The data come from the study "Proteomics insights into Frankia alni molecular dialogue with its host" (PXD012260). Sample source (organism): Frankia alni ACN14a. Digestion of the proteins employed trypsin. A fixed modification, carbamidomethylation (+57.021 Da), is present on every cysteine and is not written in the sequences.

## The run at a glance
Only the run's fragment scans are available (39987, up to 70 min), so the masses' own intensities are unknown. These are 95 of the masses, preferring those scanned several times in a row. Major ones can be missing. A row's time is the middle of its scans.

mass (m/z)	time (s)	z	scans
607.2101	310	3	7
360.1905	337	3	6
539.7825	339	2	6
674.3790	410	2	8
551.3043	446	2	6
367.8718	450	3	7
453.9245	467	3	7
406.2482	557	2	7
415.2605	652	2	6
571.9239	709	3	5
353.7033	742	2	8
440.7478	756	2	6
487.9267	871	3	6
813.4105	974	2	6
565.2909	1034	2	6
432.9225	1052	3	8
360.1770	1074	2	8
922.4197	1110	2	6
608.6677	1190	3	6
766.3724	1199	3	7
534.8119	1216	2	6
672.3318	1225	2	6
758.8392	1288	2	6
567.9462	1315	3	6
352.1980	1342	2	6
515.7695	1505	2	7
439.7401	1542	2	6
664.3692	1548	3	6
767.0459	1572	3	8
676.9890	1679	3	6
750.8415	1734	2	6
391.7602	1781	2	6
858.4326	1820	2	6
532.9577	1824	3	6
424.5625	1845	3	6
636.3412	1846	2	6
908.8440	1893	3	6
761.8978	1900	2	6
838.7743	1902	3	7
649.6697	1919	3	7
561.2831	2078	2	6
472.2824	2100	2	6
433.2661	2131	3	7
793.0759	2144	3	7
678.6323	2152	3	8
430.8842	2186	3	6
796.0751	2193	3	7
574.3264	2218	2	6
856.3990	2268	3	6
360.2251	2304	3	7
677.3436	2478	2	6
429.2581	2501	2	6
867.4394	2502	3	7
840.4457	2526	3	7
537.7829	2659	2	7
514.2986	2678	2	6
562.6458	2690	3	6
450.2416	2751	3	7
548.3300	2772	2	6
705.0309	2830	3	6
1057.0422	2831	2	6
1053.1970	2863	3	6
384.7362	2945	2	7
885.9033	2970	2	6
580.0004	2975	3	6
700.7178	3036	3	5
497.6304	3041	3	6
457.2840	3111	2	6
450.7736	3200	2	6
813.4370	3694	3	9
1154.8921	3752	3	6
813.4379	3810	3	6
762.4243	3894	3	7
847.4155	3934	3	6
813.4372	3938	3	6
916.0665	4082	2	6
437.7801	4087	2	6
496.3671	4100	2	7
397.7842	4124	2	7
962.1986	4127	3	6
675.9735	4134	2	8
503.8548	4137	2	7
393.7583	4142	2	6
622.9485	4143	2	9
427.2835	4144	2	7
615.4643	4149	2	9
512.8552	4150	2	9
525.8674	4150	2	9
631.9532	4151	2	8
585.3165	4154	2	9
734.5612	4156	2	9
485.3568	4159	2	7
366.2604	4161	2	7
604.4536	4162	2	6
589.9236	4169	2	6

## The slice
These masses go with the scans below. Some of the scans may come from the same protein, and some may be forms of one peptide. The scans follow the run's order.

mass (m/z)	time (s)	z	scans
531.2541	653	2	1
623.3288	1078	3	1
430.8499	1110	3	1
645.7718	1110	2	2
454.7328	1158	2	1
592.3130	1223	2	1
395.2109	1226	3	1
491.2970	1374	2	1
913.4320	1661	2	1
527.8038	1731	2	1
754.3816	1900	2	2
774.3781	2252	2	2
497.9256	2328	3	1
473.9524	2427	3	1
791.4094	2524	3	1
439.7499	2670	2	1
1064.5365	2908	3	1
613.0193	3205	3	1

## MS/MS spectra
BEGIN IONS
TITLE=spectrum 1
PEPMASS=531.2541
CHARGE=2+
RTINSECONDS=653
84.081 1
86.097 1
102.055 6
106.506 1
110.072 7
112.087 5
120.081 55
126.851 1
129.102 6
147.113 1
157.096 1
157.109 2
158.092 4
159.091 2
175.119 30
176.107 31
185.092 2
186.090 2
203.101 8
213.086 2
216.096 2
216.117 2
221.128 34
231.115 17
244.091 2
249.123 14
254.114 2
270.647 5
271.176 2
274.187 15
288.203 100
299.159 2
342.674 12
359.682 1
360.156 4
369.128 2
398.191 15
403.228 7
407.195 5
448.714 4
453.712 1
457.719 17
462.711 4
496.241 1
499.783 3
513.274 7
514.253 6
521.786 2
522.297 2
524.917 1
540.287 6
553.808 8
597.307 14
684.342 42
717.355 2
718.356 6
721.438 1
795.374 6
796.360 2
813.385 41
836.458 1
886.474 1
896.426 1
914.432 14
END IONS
Peak identities:
  120.08 Imm-F
  684.34 y6
  813.39 y7
  221.13 a2
  175.12 y1
  231.12 b2-H2O
  457.72 y8^2+
  274.19 y2
  398.19 y7-H2O^2+
  914.43 y8
  597.31 y5
  249.12 b2
  342.67 y6^2+
  110.07 Imm-H
  403.23 y3
  540.29 y4
  102.06 Imm-E
  795.37 y7-H2O
  407.20 y7^2+
  112.09 Imm-R-NH3
  270.65 y4^2+
  448.71 y8-H2O^2+
  360.16 b3-H2O
  158.09 y1-NH3
  796.36 y7-NH3
  157.11 y1-H2O
  299.16 y5^2+
  896.43 y8-H2O
First choice: FTESGHEVR
Confidence: confident, 99%

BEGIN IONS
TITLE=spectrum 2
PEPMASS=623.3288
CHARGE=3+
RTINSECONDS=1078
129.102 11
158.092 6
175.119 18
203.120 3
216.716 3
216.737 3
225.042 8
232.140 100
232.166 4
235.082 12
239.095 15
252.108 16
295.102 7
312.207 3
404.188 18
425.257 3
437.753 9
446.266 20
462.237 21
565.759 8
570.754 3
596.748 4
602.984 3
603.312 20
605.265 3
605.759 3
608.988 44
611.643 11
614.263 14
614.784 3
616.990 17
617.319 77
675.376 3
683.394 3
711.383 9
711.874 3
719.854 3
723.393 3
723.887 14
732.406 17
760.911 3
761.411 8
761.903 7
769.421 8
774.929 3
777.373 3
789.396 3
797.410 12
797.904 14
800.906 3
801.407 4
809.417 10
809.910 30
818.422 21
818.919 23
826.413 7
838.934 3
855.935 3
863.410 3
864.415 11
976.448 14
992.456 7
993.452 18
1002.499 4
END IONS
Peak identities:
  232.14 y2
  617.32 precursor-NH3^3+
  809.91 b15-NH3^2+
  818.92 b15^2+ isotope
  818.42 b15^2+
  446.27 b7^2+
  404.19 y4
  175.12 y1
  616.99 precursor-H2O^3+
  976.45 y10
  723.89 b13-NH3^2+
  809.42 b15-H2O^2+
  437.75 b7-NH3^2+
  761.41 b14^2+ isotope
  158.09 y1-NH3
  723.39 b13-H2O^2+
  855.94 y16^2+
  760.91 b14^2+
First choice: RVRPRPEPFAAADGDGR picked at isotope +1
Confidence: likely, 75%
Runners-up: anything else (unlikely, 25%)

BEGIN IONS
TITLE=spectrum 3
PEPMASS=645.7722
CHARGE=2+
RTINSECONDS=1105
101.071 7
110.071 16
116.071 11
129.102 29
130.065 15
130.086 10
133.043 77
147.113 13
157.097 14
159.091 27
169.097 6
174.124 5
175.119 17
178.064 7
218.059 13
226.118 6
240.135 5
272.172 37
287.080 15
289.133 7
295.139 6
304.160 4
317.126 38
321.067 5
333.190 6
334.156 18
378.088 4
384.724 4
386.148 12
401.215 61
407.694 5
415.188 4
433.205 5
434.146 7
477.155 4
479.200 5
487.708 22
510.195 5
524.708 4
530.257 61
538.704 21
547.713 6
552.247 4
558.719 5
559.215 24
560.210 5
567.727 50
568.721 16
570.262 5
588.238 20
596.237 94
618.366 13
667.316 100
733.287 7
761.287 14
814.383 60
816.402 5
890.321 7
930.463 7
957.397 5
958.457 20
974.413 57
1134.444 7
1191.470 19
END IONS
Peak identities:
  667.32 y5
  596.24 y9^2+
  133.04 Imm-C(cam)
  530.26 y4
  401.22 y3
  814.38 y6
  974.41 y7
  567.73 y8^2+
  317.13 b3
  272.17 y2
  129.10 a2
  559.22 y8-NH3^2+
  487.71 y7^2+
  588.24 b9^2+
  1191.47 y9
  334.16 y5^2+
  110.07 Imm-H
  761.29 b6
  157.10 b2
  218.06 internal GC
  116.07 y1
  289.13 a3
  1134.44 y8
  890.32 b7
  733.29 a6
  510.20 b8^2+
  321.07 internal CC
  558.72 y8-H2O^2+
  479.20 y7-NH3^2+
  407.69 y6^2+
  957.40 y7-NH3
  378.09 internal GCC
  477.16 b4
First choice: VGCCFHEERP
Confidence: confident, 99%

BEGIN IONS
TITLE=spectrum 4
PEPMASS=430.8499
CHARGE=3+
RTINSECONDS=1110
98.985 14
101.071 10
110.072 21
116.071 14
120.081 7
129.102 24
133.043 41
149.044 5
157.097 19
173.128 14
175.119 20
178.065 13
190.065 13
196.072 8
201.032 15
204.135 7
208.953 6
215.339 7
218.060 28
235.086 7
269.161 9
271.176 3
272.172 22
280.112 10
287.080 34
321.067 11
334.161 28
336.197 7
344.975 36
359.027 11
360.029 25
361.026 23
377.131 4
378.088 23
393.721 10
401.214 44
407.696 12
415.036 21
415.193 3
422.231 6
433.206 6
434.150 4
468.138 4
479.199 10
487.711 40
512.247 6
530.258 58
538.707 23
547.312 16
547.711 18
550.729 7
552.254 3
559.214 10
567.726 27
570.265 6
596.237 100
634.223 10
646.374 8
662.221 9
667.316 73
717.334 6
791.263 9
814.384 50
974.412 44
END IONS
Same neutral mass as scan 3, at another charge and at about the same time. Shared peaks include scan 3's y5, y5^2+, y6, y6^2+, y7, y7^2+, y8^2+ and y9^2+.
Peak identities:
  596.24 y9^2+
  667.32 y5
  530.26 y4
  814.38 y6
  974.41 y7
  401.21 y3
  133.04 Imm-C(cam)
  487.71 y7^2+
  218.06 internal GC
  334.16 y5^2+
  567.73 y8^2+
  129.10 a2
  378.09 internal GCC
  272.17 y2
  110.07 Imm-H
  157.10 b2
  116.07 y1
  190.07 internal GC-CO
  407.70 y6^2+
  321.07 internal CC
  559.21 y8-NH3^2+
  479.20 y7-NH3^2+
  120.08 Imm-F
  512.25 y4-H2O
  468.14 internal CCF
  552.25 internal HEER
  415.19 internal EER
First choice: VGCCFHEERP
Confidence: confident, 99%

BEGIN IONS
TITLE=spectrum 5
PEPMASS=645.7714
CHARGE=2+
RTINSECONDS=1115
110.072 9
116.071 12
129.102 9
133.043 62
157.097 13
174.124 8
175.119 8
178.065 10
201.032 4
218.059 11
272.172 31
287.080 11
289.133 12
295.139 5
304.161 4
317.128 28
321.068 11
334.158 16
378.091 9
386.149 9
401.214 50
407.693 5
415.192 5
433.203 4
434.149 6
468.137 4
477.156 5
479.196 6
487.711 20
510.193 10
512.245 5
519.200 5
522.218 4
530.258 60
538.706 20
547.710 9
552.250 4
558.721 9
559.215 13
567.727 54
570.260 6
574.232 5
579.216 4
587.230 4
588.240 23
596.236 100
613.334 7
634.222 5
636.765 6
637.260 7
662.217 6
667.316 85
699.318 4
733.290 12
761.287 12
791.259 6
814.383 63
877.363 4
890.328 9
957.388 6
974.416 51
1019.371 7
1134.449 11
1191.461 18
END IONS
The same neutral mass as scan 4, at another charge and at about the same time. Shared peaks include scan 4's y5, y5^2+, y6, y6^2+, y7, y7^2+, y8^2+ and y9^2+.
Peak identities:
  596.24 y9^2+
  667.32 y5
  814.38 y6
  133.04 Imm-C(cam)
  530.26 y4
  567.73 y8^2+
  974.42 y7
  401.21 y3
  272.17 y2
  317.13 b3
  588.24 b9^2+
  487.71 y7^2+
  1191.46 y9
  334.16 y5^2+
  157.10 b2
  559.22 y8-NH3^2+
  733.29 a6
  289.13 a3
  116.07 y1
  761.29 b6
  218.06 internal GC
  1134.45 y8
  321.07 internal CC
  510.19 b8^2+
  890.33 b7
  558.72 y8-H2O^2+
  378.09 internal GCC
  129.10 a2
  110.07 Imm-H
  637.26 precursor-NH3^2+
  1019.37 b8
  636.77 precursor-H2O^2+
  957.39 y7-NH3
  479.20 y7-NH3^2+
  415.19 internal EER
  477.16 b4
  407.69 y6^2+
  512.25 y4-H2O
  468.14 internal CCF
  552.25 internal HEER
  587.23 y9-H2O^2+
First choice: VGCCFHEERP
Confidence: confident, 99%

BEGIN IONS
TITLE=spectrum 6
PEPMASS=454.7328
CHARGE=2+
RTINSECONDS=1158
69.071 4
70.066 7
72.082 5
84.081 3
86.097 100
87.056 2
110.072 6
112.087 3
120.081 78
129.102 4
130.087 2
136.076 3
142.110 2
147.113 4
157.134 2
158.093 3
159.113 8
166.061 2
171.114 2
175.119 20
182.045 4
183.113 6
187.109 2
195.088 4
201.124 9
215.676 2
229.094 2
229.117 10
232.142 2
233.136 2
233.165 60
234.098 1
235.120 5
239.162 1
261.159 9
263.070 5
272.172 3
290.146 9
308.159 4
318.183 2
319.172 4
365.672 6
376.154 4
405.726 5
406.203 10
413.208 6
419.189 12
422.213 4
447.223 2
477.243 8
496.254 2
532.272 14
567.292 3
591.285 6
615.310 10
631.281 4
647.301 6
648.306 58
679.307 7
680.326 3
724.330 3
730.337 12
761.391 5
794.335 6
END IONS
Peak identities:
  86.10 Imm-L/I
  120.08 Imm-F
  233.17 a2
  648.31 y7
  175.12 y1
  406.20 y4
  261.16 b2
  477.24 y5
  591.29 y6
  761.39 y8
  631.28 y7-NH3
  319.17 y3
  158.09 y1-NH3
  112.09 Imm-R-NH3
  87.06 Imm-N
  318.18 b3
  171.11 internal LG
  232.14 y2
First choice: FLGNASSGR
Confidence: confident, 99%
Apparently also in the isolation window: IDM(+15.99)IEDR, charge 2, m/z 454.21; its peaks: b2 229.12, y2 290.15, b3 376.15, y3 419.19, y4 532.27, y5 679.31, y6 794.34

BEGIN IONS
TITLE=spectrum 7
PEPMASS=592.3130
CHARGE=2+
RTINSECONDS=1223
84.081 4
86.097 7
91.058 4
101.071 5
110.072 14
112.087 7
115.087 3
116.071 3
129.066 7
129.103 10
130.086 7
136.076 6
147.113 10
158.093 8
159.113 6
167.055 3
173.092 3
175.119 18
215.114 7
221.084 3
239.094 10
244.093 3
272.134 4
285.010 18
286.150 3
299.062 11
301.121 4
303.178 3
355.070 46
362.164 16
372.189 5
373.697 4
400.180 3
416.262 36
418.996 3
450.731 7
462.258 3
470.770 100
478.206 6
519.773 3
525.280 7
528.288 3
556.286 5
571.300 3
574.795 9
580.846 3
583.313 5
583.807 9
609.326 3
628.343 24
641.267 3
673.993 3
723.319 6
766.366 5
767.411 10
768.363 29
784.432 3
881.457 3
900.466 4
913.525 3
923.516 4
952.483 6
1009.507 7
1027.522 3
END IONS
Peak identities:
  470.77 y9^2+
  416.26 y4
  768.36 b8
  628.34 y6
  175.12 y1
  767.41 y7-NH3
  158.09 y1-NH3
  112.09 Imm-R-NH3
  215.11 y2-NH3
  1009.51 b11
  86.10 Imm-L/I
  129.07 b2
  952.48 b10
  556.29 b6
  101.07 a2
  583.31 precursor-H2O^2+
  372.19 a5
  303.18 y3
  881.46 b9
  519.77 y10-NH3^2+
  244.09 b3
  528.29 y10^2+
  462.26 y9-NH3^2+
  286.15 y3-NH3
  400.18 b5
First choice: GADGVRPDLAGR
Confidence: confident, 99%

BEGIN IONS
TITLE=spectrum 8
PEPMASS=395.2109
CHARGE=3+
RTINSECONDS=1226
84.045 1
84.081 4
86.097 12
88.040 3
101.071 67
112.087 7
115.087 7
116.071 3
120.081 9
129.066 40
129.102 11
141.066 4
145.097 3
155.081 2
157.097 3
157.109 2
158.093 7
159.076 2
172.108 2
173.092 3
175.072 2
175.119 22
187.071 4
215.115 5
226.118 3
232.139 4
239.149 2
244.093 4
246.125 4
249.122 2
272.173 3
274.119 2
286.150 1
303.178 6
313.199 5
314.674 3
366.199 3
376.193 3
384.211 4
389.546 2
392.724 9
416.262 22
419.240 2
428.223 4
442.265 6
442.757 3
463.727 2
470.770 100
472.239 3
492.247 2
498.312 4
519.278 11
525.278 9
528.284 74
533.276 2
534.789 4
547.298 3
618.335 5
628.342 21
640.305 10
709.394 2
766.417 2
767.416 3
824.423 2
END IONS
The same neutral mass as scan 7, in a different charge state and at about the same time. Recurring here: that scan's b2, b3, y1, y3, y4, y6, y9^2+ and y10^2+.
Peak identities:
  470.77 y9^2+
  528.28 y10^2+
  101.07 a2
  129.07 b2
  416.26 y4
  175.12 y1
  628.34 y6
  86.10 Imm-L/I
  519.28 y10-H2O^2+
  129.10 internal GV-CO
  392.72 y7^2+
  112.09 Imm-R-NH3
  158.09 y1-NH3
  303.18 y3
  215.12 y2-NH3
  313.20 internal GVR
  187.07 internal AD
  384.21 y7-NH3^2+
  244.09 b3
  428.22 internal DGVR
  232.14 y2
  767.42 y7-NH3
  88.04 Imm-D
  314.67 y6^2+
  157.10 internal GV
  159.08 internal AD-CO
  157.11 y1-H2O
  286.15 y3-NH3
First choice: GADGVRPDLAGR
Confidence: confident, 99%

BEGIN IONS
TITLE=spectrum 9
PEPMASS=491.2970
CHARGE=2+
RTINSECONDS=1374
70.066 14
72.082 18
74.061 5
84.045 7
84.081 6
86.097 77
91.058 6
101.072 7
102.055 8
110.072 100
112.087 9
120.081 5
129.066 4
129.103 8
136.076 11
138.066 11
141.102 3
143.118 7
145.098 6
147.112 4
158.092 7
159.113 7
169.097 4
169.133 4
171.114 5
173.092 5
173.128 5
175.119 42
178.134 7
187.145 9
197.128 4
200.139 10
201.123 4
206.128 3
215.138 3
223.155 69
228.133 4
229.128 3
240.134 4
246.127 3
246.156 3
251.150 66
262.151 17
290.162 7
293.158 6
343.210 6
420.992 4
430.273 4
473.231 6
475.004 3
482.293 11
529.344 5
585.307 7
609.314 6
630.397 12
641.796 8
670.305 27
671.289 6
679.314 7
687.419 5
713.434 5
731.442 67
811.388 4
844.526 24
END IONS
Peak identities:
  110.07 Imm-H
  86.10 Imm-L/I
  223.16 a2
  731.44 y7
  251.15 b2
  175.12 y1
  844.53 y8
  72.08 Imm-V
  630.40 y6
  482.29 precursor-H2O^2+
  187.15 internal LT-CO
  112.09 Imm-R-NH3
  158.09 y1-NH3
  143.12 internal VA-CO
  171.11 internal VA
  713.43 y7-H2O
  74.06 Imm-T
  173.13 internal TV-CO
  529.34 y5
  197.13 internal LT-H2O
  201.12 internal TV
  430.27 y4
  246.16 y2
  229.13 y2-NH3
  215.14 internal LT
First choice: HLTTVALAR
Confidence: confident, 99%

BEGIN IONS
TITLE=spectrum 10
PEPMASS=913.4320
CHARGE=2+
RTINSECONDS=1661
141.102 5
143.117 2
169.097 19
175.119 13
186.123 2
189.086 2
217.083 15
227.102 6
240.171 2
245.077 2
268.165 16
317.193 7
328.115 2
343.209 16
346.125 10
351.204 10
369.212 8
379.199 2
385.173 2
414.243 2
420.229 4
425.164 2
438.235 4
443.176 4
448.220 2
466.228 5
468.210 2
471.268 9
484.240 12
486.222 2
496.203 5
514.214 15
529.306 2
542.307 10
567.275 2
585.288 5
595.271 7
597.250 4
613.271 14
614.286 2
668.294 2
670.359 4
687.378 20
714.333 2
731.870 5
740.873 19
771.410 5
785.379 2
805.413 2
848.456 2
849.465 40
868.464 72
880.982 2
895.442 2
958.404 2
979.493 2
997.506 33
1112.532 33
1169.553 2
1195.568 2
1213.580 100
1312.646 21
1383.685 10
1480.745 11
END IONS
Peak identities:
  1213.58 y13
  868.46 y10
  997.51 y11
  1112.53 y12
  1312.65 y14
  169.10 internal PA
  740.87 y16^2+
  343.21 y3
  268.17 internal PAV
  217.08 b2
  514.21 b5
  175.12 y1
  484.24 internal PAVTD
  1480.75 y16
  1383.69 y15
  346.13 b3
  542.31 y6
  471.27 y5
  369.21 internal PAVT
  595.27 b6-H2O
  227.10 internal EP
  496.20 b5-H2O
  771.41 y9
  141.10 internal PA-CO
  731.87 y16-H2O^2+
  670.36 y8
  443.18 b4
  189.09 a2
  979.49 y11-H2O
  425.16 b4-H2O
  414.24 y4
  486.22 a5
  385.17 internal EPTG
  328.12 b3-H2O
  714.33 b7
  1195.57 y13-H2O
  245.08 internal DE
  958.40 b9
First choice: TDEPAVTDEPTGAAGAPAR
Confidence: confident, 99%

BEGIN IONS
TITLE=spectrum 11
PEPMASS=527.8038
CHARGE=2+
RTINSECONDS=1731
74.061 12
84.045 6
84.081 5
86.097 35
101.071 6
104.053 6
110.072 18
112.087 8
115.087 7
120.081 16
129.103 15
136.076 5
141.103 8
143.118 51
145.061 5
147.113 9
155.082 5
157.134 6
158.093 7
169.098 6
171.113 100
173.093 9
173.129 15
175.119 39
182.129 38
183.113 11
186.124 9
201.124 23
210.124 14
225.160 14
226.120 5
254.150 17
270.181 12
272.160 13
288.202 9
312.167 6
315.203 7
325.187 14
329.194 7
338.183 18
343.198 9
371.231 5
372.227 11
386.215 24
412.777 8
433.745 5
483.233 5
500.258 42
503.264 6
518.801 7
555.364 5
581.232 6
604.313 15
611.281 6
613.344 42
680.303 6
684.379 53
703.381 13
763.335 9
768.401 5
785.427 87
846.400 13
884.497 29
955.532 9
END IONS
Peak identities:
  171.11 b2
  785.43 y8
  684.38 y7
  143.12 a2
  613.34 y6
  500.26 y5
  175.12 y1
  86.10 Imm-L/I
  884.50 y9
  386.22 y4
  201.12 internal VT
  254.15 internal AVT-H2O
  173.13 internal VT-CO
  272.16 internal AVT
  270.18 b3
  74.06 Imm-T
  183.11 internal VT-H2O
  343.20 internal AVTA
  955.53 y10
  173.09 internal TA
  112.09 Imm-R-NH3
  329.19 y3
  518.80 precursor-H2O^2+
  158.09 y1-NH3
  312.17 y3-NH3
  371.23 b4
  483.23 y5-NH3
  155.08 internal GP
  433.75 y9-H2O^2+
  768.40 y8-NH3
First choice: VAVTALNGPGR
Confidence: confident, 99%
Apparently also in the isolation window: EAHGGEVTVVTMGPAK, charge 3, m/z 528.27; its peaks: y1 147.11, y3 315.20, y4 372.23, y5 503.26, b6 581.23, y6 604.31, b7 680.30, y7 703.38

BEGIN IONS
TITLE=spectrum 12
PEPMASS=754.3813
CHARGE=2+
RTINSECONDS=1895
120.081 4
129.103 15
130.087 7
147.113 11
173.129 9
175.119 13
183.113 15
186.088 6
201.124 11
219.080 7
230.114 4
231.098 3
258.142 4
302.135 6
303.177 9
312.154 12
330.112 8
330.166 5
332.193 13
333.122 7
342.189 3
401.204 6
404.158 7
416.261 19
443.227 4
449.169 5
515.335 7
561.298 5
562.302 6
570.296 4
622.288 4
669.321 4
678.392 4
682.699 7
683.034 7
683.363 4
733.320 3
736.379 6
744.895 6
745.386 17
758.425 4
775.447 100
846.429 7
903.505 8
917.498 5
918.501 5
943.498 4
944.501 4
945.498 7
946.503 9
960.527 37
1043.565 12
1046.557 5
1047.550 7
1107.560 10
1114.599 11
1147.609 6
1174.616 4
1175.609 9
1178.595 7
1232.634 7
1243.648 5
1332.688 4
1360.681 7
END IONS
Peak identities:
  775.45 y6
  960.53 y8
  416.26 y3
  183.11 b2-H2O
  175.12 y1
  312.15 b3-H2O
  1043.57 y9-CH4SO
  201.12 b2
  1114.60 y10-CH4SO
  1107.56 y9
  303.18 y2
  173.13 a2
  903.51 y7
  1178.60 y10
  404.16 internal AM(+15.99)GQ
  333.12 internal M(+15.99)GQ
  515.34 y4
  219.08 internal AM(+15.99)
  302.14 internal TEA
  186.09 internal GQ
  401.20 b4
  330.17 b3
  449.17 internal TEAM(+15.99)
  1243.65 y11-CH4SO
  944.50 y8-NH3 isotope
  943.50 y8-NH3
  678.39 y5
  669.32 b7-CH4SO
  758.43 y6-NH3
  231.10 internal TE
  733.32 b7
First choice: VTEAM(+15.99)GQPYVLQR
Confidence: confident, 99%

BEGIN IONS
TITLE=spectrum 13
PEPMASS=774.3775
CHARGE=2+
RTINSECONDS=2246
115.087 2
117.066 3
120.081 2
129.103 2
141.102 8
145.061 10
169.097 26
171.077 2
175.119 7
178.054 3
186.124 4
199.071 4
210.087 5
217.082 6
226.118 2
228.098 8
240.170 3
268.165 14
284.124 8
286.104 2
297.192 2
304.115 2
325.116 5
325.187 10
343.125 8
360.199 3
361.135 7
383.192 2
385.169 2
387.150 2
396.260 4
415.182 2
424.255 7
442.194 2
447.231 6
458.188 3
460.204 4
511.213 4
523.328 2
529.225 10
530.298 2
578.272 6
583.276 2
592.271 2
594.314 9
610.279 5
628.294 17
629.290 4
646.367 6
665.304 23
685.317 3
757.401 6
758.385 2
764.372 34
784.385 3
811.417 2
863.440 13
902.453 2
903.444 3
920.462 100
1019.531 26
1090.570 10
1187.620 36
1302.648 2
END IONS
Peak identities:
  920.46 y10
  1187.62 y13
  764.37 y8
  1019.53 y11
  169.10 internal PA
  665.30 y7
  628.29 b7
  268.17 internal PAV
  863.44 y9
  1090.57 y12
  325.19 internal PAVG
  529.23 b6
  145.06 b2
  594.31 y13^2+
  343.13 b4-H2O
  141.10 internal PA-CO
  228.10 b3-H2O
  284.12 internal DPA
  175.12 y1
  361.14 b4
  424.26 internal PAVGV
  447.23 y5
  578.27 y6
  217.08 internal TD
  610.28 b7-H2O
  199.07 internal TD-H2O
  511.21 b6-H2O
  360.20 y4
  784.39 b9
  685.32 b8
  903.44 y10-NH3
  117.07 a2
  458.19 b5
  383.19 internal DPAV
  523.33 internal PAVGVV
  1302.65 y14
  385.17 internal TDPA
  902.45 y10-H2O
  286.10 internal STD-H2O
  304.12 internal STD
First choice: GSTDPAVGVVSMSGGAR
Confidence: confident, 99%

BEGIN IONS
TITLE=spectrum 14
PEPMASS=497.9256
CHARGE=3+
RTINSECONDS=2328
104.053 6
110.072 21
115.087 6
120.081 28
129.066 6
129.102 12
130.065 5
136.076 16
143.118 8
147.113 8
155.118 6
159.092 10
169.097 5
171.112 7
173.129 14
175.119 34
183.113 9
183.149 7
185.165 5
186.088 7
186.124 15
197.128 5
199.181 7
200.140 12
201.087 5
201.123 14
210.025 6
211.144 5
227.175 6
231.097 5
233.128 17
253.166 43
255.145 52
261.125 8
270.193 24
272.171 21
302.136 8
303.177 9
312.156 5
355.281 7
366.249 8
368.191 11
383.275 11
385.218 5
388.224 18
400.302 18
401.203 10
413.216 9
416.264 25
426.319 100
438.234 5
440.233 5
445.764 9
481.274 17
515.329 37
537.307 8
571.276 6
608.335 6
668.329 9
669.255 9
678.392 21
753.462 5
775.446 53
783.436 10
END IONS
Against scan 12, the neutral mass is about 15.99 Da lighter. The peaks in common include scan 12's b2, b4, y1, y2, y3, y4, y5 and y6.
Peak identities:
  775.45 y6
  515.33 y4
  175.12 y1
  416.26 y3
  678.39 y5
  388.22 y6^2+
  136.08 Imm-Y
  201.12 b2
  173.13 a2
  401.20 b4
  183.11 b2-H2O
  303.18 y2
  302.14 internal TEA
  104.05 Imm-M
  312.16 b3-H2O
First choice: VTEAMGQPYVLQR
Confidence: confident, 99%

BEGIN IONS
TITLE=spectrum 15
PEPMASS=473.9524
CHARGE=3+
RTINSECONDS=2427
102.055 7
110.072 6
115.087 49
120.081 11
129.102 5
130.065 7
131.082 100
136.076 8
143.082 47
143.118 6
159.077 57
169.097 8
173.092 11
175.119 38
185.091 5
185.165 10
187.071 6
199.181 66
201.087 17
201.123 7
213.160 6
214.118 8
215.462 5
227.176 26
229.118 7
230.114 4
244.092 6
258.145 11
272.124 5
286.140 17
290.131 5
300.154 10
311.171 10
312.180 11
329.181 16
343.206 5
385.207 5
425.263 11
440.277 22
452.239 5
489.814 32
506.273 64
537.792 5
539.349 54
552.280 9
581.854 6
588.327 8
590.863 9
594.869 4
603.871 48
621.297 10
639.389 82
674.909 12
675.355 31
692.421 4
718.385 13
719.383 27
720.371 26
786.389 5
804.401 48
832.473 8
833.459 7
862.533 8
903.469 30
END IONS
Peak identities:
  639.39 y12^2+
  539.35 y10^2+
  115.09 a2
  603.87 y11^2+
  143.08 b2
  489.81 y9^2+
  440.28 y8^2+
  674.91 y13^2+
  300.15 internal AEV
  214.12 b3
  862.53 y8-NH3
  102.06 Imm-E
  385.21 internal EVVG
  272.12 internal AAE
  343.21 y3
  692.42 y6-NH3
  594.87 y11-H2O^2+
First choice: AAAEVVGLLRPARP
Confidence: confident, 99%
Apparently also in the isolation window: SAANGLVESYLHR, charge 3, m/z 472.91; its peaks: b2 159.08, y1 175.12, b3 230.11, y2 312.18, y3 425.26, y4 588.33, y5 675.36, y6 804.40, y7 903.47

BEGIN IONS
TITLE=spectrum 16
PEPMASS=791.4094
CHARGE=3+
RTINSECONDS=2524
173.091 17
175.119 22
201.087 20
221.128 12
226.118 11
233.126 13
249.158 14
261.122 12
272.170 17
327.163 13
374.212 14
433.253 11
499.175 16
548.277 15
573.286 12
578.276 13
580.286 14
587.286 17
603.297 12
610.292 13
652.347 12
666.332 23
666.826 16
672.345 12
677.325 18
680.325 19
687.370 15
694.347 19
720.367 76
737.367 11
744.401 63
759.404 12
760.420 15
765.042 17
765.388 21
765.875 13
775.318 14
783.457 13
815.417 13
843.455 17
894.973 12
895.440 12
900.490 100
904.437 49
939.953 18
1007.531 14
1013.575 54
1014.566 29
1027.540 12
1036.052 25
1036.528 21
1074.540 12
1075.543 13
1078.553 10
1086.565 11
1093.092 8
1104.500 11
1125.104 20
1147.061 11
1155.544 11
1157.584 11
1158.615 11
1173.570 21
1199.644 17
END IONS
Peak identities:
  900.49 y10
  744.40 y8
  1013.58 y11
  1036.05 y21^2+
  175.12 y1
  1173.57 b12
  765.39 b15^2+
  201.09 b2
  680.33 b13^2+
  173.09 a2
  587.29 b12^2+
  1199.64 y12
  272.17 y2
  843.46 y9
  687.37 y7
  1007.53 y20^2+
  578.28 b12-H2O^2+
  894.97 y17^2+
  1027.54 y21-NH3^2+
  1086.57 y22^2+
  1155.54 b12-H2O
  226.12 internal PGA
First choice: AETGPGAHTITHWLGVGSASAVPR
Confidence: confident, 99%

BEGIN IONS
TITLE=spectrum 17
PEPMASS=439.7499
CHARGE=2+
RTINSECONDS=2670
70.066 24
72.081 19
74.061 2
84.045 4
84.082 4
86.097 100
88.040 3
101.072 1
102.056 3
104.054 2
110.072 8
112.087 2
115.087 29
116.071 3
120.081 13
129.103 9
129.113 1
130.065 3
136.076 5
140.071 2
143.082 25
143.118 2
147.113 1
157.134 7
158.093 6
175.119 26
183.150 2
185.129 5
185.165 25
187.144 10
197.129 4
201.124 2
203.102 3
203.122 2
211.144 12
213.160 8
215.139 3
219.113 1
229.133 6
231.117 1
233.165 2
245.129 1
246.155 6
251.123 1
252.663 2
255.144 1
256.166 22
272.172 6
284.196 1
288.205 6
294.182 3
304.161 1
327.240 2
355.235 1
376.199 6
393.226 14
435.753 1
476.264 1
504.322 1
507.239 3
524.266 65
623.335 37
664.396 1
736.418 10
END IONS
Peak identities:
  86.10 Imm-L/I
  524.27 y4
  623.34 y5
  115.09 a2
  175.12 y1
  185.17 internal LV-CO
  143.08 b2
  256.17 b3
  72.08 Imm-V
  393.23 y3
  120.08 Imm-F
  736.42 y6
  213.16 internal LV
  157.13 internal AL-CO
  246.16 y2
  158.09 y1-NH3
  376.20 y3-NH3
  185.13 internal AL
  507.24 y4-NH3
  203.12 internal VM-CO
  112.09 Imm-R-NH3
  327.24 a4
  104.05 Imm-M
  219.11 internal FA
  129.11 Imm-R
  231.12 internal VM
  284.20 internal ALV
  355.24 b4
First choice: AALVMFAR
Confidence: confident, 99%

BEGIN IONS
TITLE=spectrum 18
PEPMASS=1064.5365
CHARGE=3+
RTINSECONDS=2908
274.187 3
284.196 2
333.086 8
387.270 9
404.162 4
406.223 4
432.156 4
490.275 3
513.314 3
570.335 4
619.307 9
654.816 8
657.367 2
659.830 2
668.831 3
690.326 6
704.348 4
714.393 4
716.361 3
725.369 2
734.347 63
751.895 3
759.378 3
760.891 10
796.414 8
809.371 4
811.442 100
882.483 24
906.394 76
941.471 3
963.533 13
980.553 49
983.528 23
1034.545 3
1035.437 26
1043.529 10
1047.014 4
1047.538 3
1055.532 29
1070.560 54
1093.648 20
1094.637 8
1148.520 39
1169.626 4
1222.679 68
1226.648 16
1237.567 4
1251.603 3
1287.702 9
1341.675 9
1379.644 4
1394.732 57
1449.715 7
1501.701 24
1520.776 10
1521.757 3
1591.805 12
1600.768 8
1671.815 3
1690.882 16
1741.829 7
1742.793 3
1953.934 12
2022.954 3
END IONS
Peak identities:
  811.44 y9
  1070.56 y12
  1501.70 y16
  882.48 y10
  983.53 y11
  1226.65 y14
  1690.88 b18
  1591.81 b17
  760.89 b16^2+
  1520.78 b16
  1341.68 y15
  333.09 internal CDG
  796.41 b17^2+
  1600.77 y17
  406.22 y9^2+
  570.34 y6
  1379.64 b30-H2O^2+
  432.16 internal VCDG
  714.39 y8
  1169.63 y13
  716.36 b15-H2O^2+
  274.19 y2
  2022.95 b21
  668.83 b14^2+
  1671.82 y18
  513.31 y5
  725.37 b15^2+
  657.37 y7
  659.83 b14-H2O^2+
  284.20 b3
First choice: VLAGPGDDDRPAATLAAVCDGVSTAPGSGPAAVR
Confidence: probable, 90%
Apparently also in the isolation window: VFSREDGDELPPGVNELVR, charge 2, m/z 1064.54; its peaks: y3 387.27, b4 490.28, b6 734.35, b8 906.39, y9 980.55, b9 1035.44, b10 1148.52, y11 1222.68, y13 1394.73

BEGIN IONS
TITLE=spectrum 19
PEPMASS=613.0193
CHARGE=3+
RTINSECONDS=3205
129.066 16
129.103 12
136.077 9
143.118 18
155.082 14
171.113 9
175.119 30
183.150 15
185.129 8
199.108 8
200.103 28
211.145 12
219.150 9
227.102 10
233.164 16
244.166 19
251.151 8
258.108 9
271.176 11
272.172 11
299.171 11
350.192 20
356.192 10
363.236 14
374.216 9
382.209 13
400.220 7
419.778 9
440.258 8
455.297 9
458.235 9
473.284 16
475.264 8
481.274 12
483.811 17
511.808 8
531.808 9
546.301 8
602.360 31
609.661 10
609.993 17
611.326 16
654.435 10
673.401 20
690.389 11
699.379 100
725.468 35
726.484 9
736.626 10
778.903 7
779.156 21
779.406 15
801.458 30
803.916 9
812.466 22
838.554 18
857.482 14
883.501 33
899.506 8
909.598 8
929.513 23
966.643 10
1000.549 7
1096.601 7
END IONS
Peak identities:
  699.38 y7
  883.50 y9
  175.12 y1
  200.10 b3
  812.47 y8
  350.19 y7^2+
  473.28 y5
  129.07 b2
  611.33 y13-NH3^2+
  382.21 b5-H2O
  481.27 b6-H2O
  271.18 a4
  299.17 b4
  356.19 internal VAAN
  374.22 y4
  1096.60 y11
  400.22 b5
First choice: GAAVTVVAANVALPEVAGAR picked at isotope +1
Confidence: confident, 99%

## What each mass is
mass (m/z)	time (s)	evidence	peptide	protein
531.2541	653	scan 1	FTESGHEVR	coaBC
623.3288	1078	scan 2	RVRPRPEPFAAADGDGR picked at isotope +1 (uncertain)	Glutathionylspermidine synthase pre-ATP-grasp-like domain-containing protein (Q0RGT8), if the peptide is right
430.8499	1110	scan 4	VGCCFHEERP	Glutathionylspermidine synthase pre-ATP-grasp-like domain-containing protein (Q0RGT8)
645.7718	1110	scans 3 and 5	VGCCFHEERP	Glutathionylspermidine synthase pre-ATP-grasp-like domain-containing protein (Q0RGT8)
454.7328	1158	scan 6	FLGNASSGR	coaBC
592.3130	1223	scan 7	GADGVRPDLAGR	coaBC
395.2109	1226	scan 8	GADGVRPDLAGR	coaBC
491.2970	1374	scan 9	HLTTVALAR	PPM-type phosphatase domain-containing protein (Q0RIX6)
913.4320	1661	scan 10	TDEPAVTDEPTGAAGAPAR	coaBC
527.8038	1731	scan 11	VAVTALNGPGR	PPM-type phosphatase domain-containing protein (Q0RIX6)
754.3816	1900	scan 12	VTEAM(+15.99)GQPYVLQR	Glutathionylspermidine synthase pre-ATP-grasp-like domain-containing protein (Q0RGT8)
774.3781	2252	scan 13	GSTDPAVGVVSMSGGAR	Glutathionylspermidine synthase pre-ATP-grasp-like domain-containing protein (Q0RGT8)
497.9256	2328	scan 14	VTEAMGQPYVLQR	Glutathionylspermidine synthase pre-ATP-grasp-like domain-containing protein (Q0RGT8)
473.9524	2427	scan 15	AAAEVVGLLRPARP	Acyl-CoA thioesterase II (Q0RCA1)
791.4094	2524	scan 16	AETGPGAHTITHWLGVGSASAVPR	PPM-type phosphatase domain-containing protein (Q0RIX6)
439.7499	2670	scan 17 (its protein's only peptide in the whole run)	AALVMFAR	Uncharacterized protein (Q0RCB0) (rests on one peptide)
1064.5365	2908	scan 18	VLAGPGDDDRPAATLAAVCDGVSTAPGSGPAAVR	PPM-type phosphatase domain-containing protein (Q0RIX6)
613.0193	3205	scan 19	GAAVTVVAANVALPEVAGAR picked at isotope +1	coaBC

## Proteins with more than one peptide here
- Scans 1, 6, 7, 8, 10 and 19: 5 peptides of Coenzyme A biosynthesis bifunctional protein CoaBC (coaBC, Q0RF86). These scans cover residues 2-20, 44-52, 197-208, 226-234 and 247-266 of its 441 residues.
- Scans 3, 4, 5, 12, 13 and 14: 3 peptides of Glutathionylspermidine synthase pre-ATP-grasp-like domain-containing protein (FRAAL4656, Q0RGT8). These scans cover residues 385-397 and 446-472 of its 472 residues. Scan 2 may belong here too.
- Scans 9, 11, 16 and 18: 4 peptides of PPM-type phosphatase domain-containing protein (FRAAL3896, Q0RIX6). These scans cover residues 19-52, 224-258 and 295-303 of its 326 residues.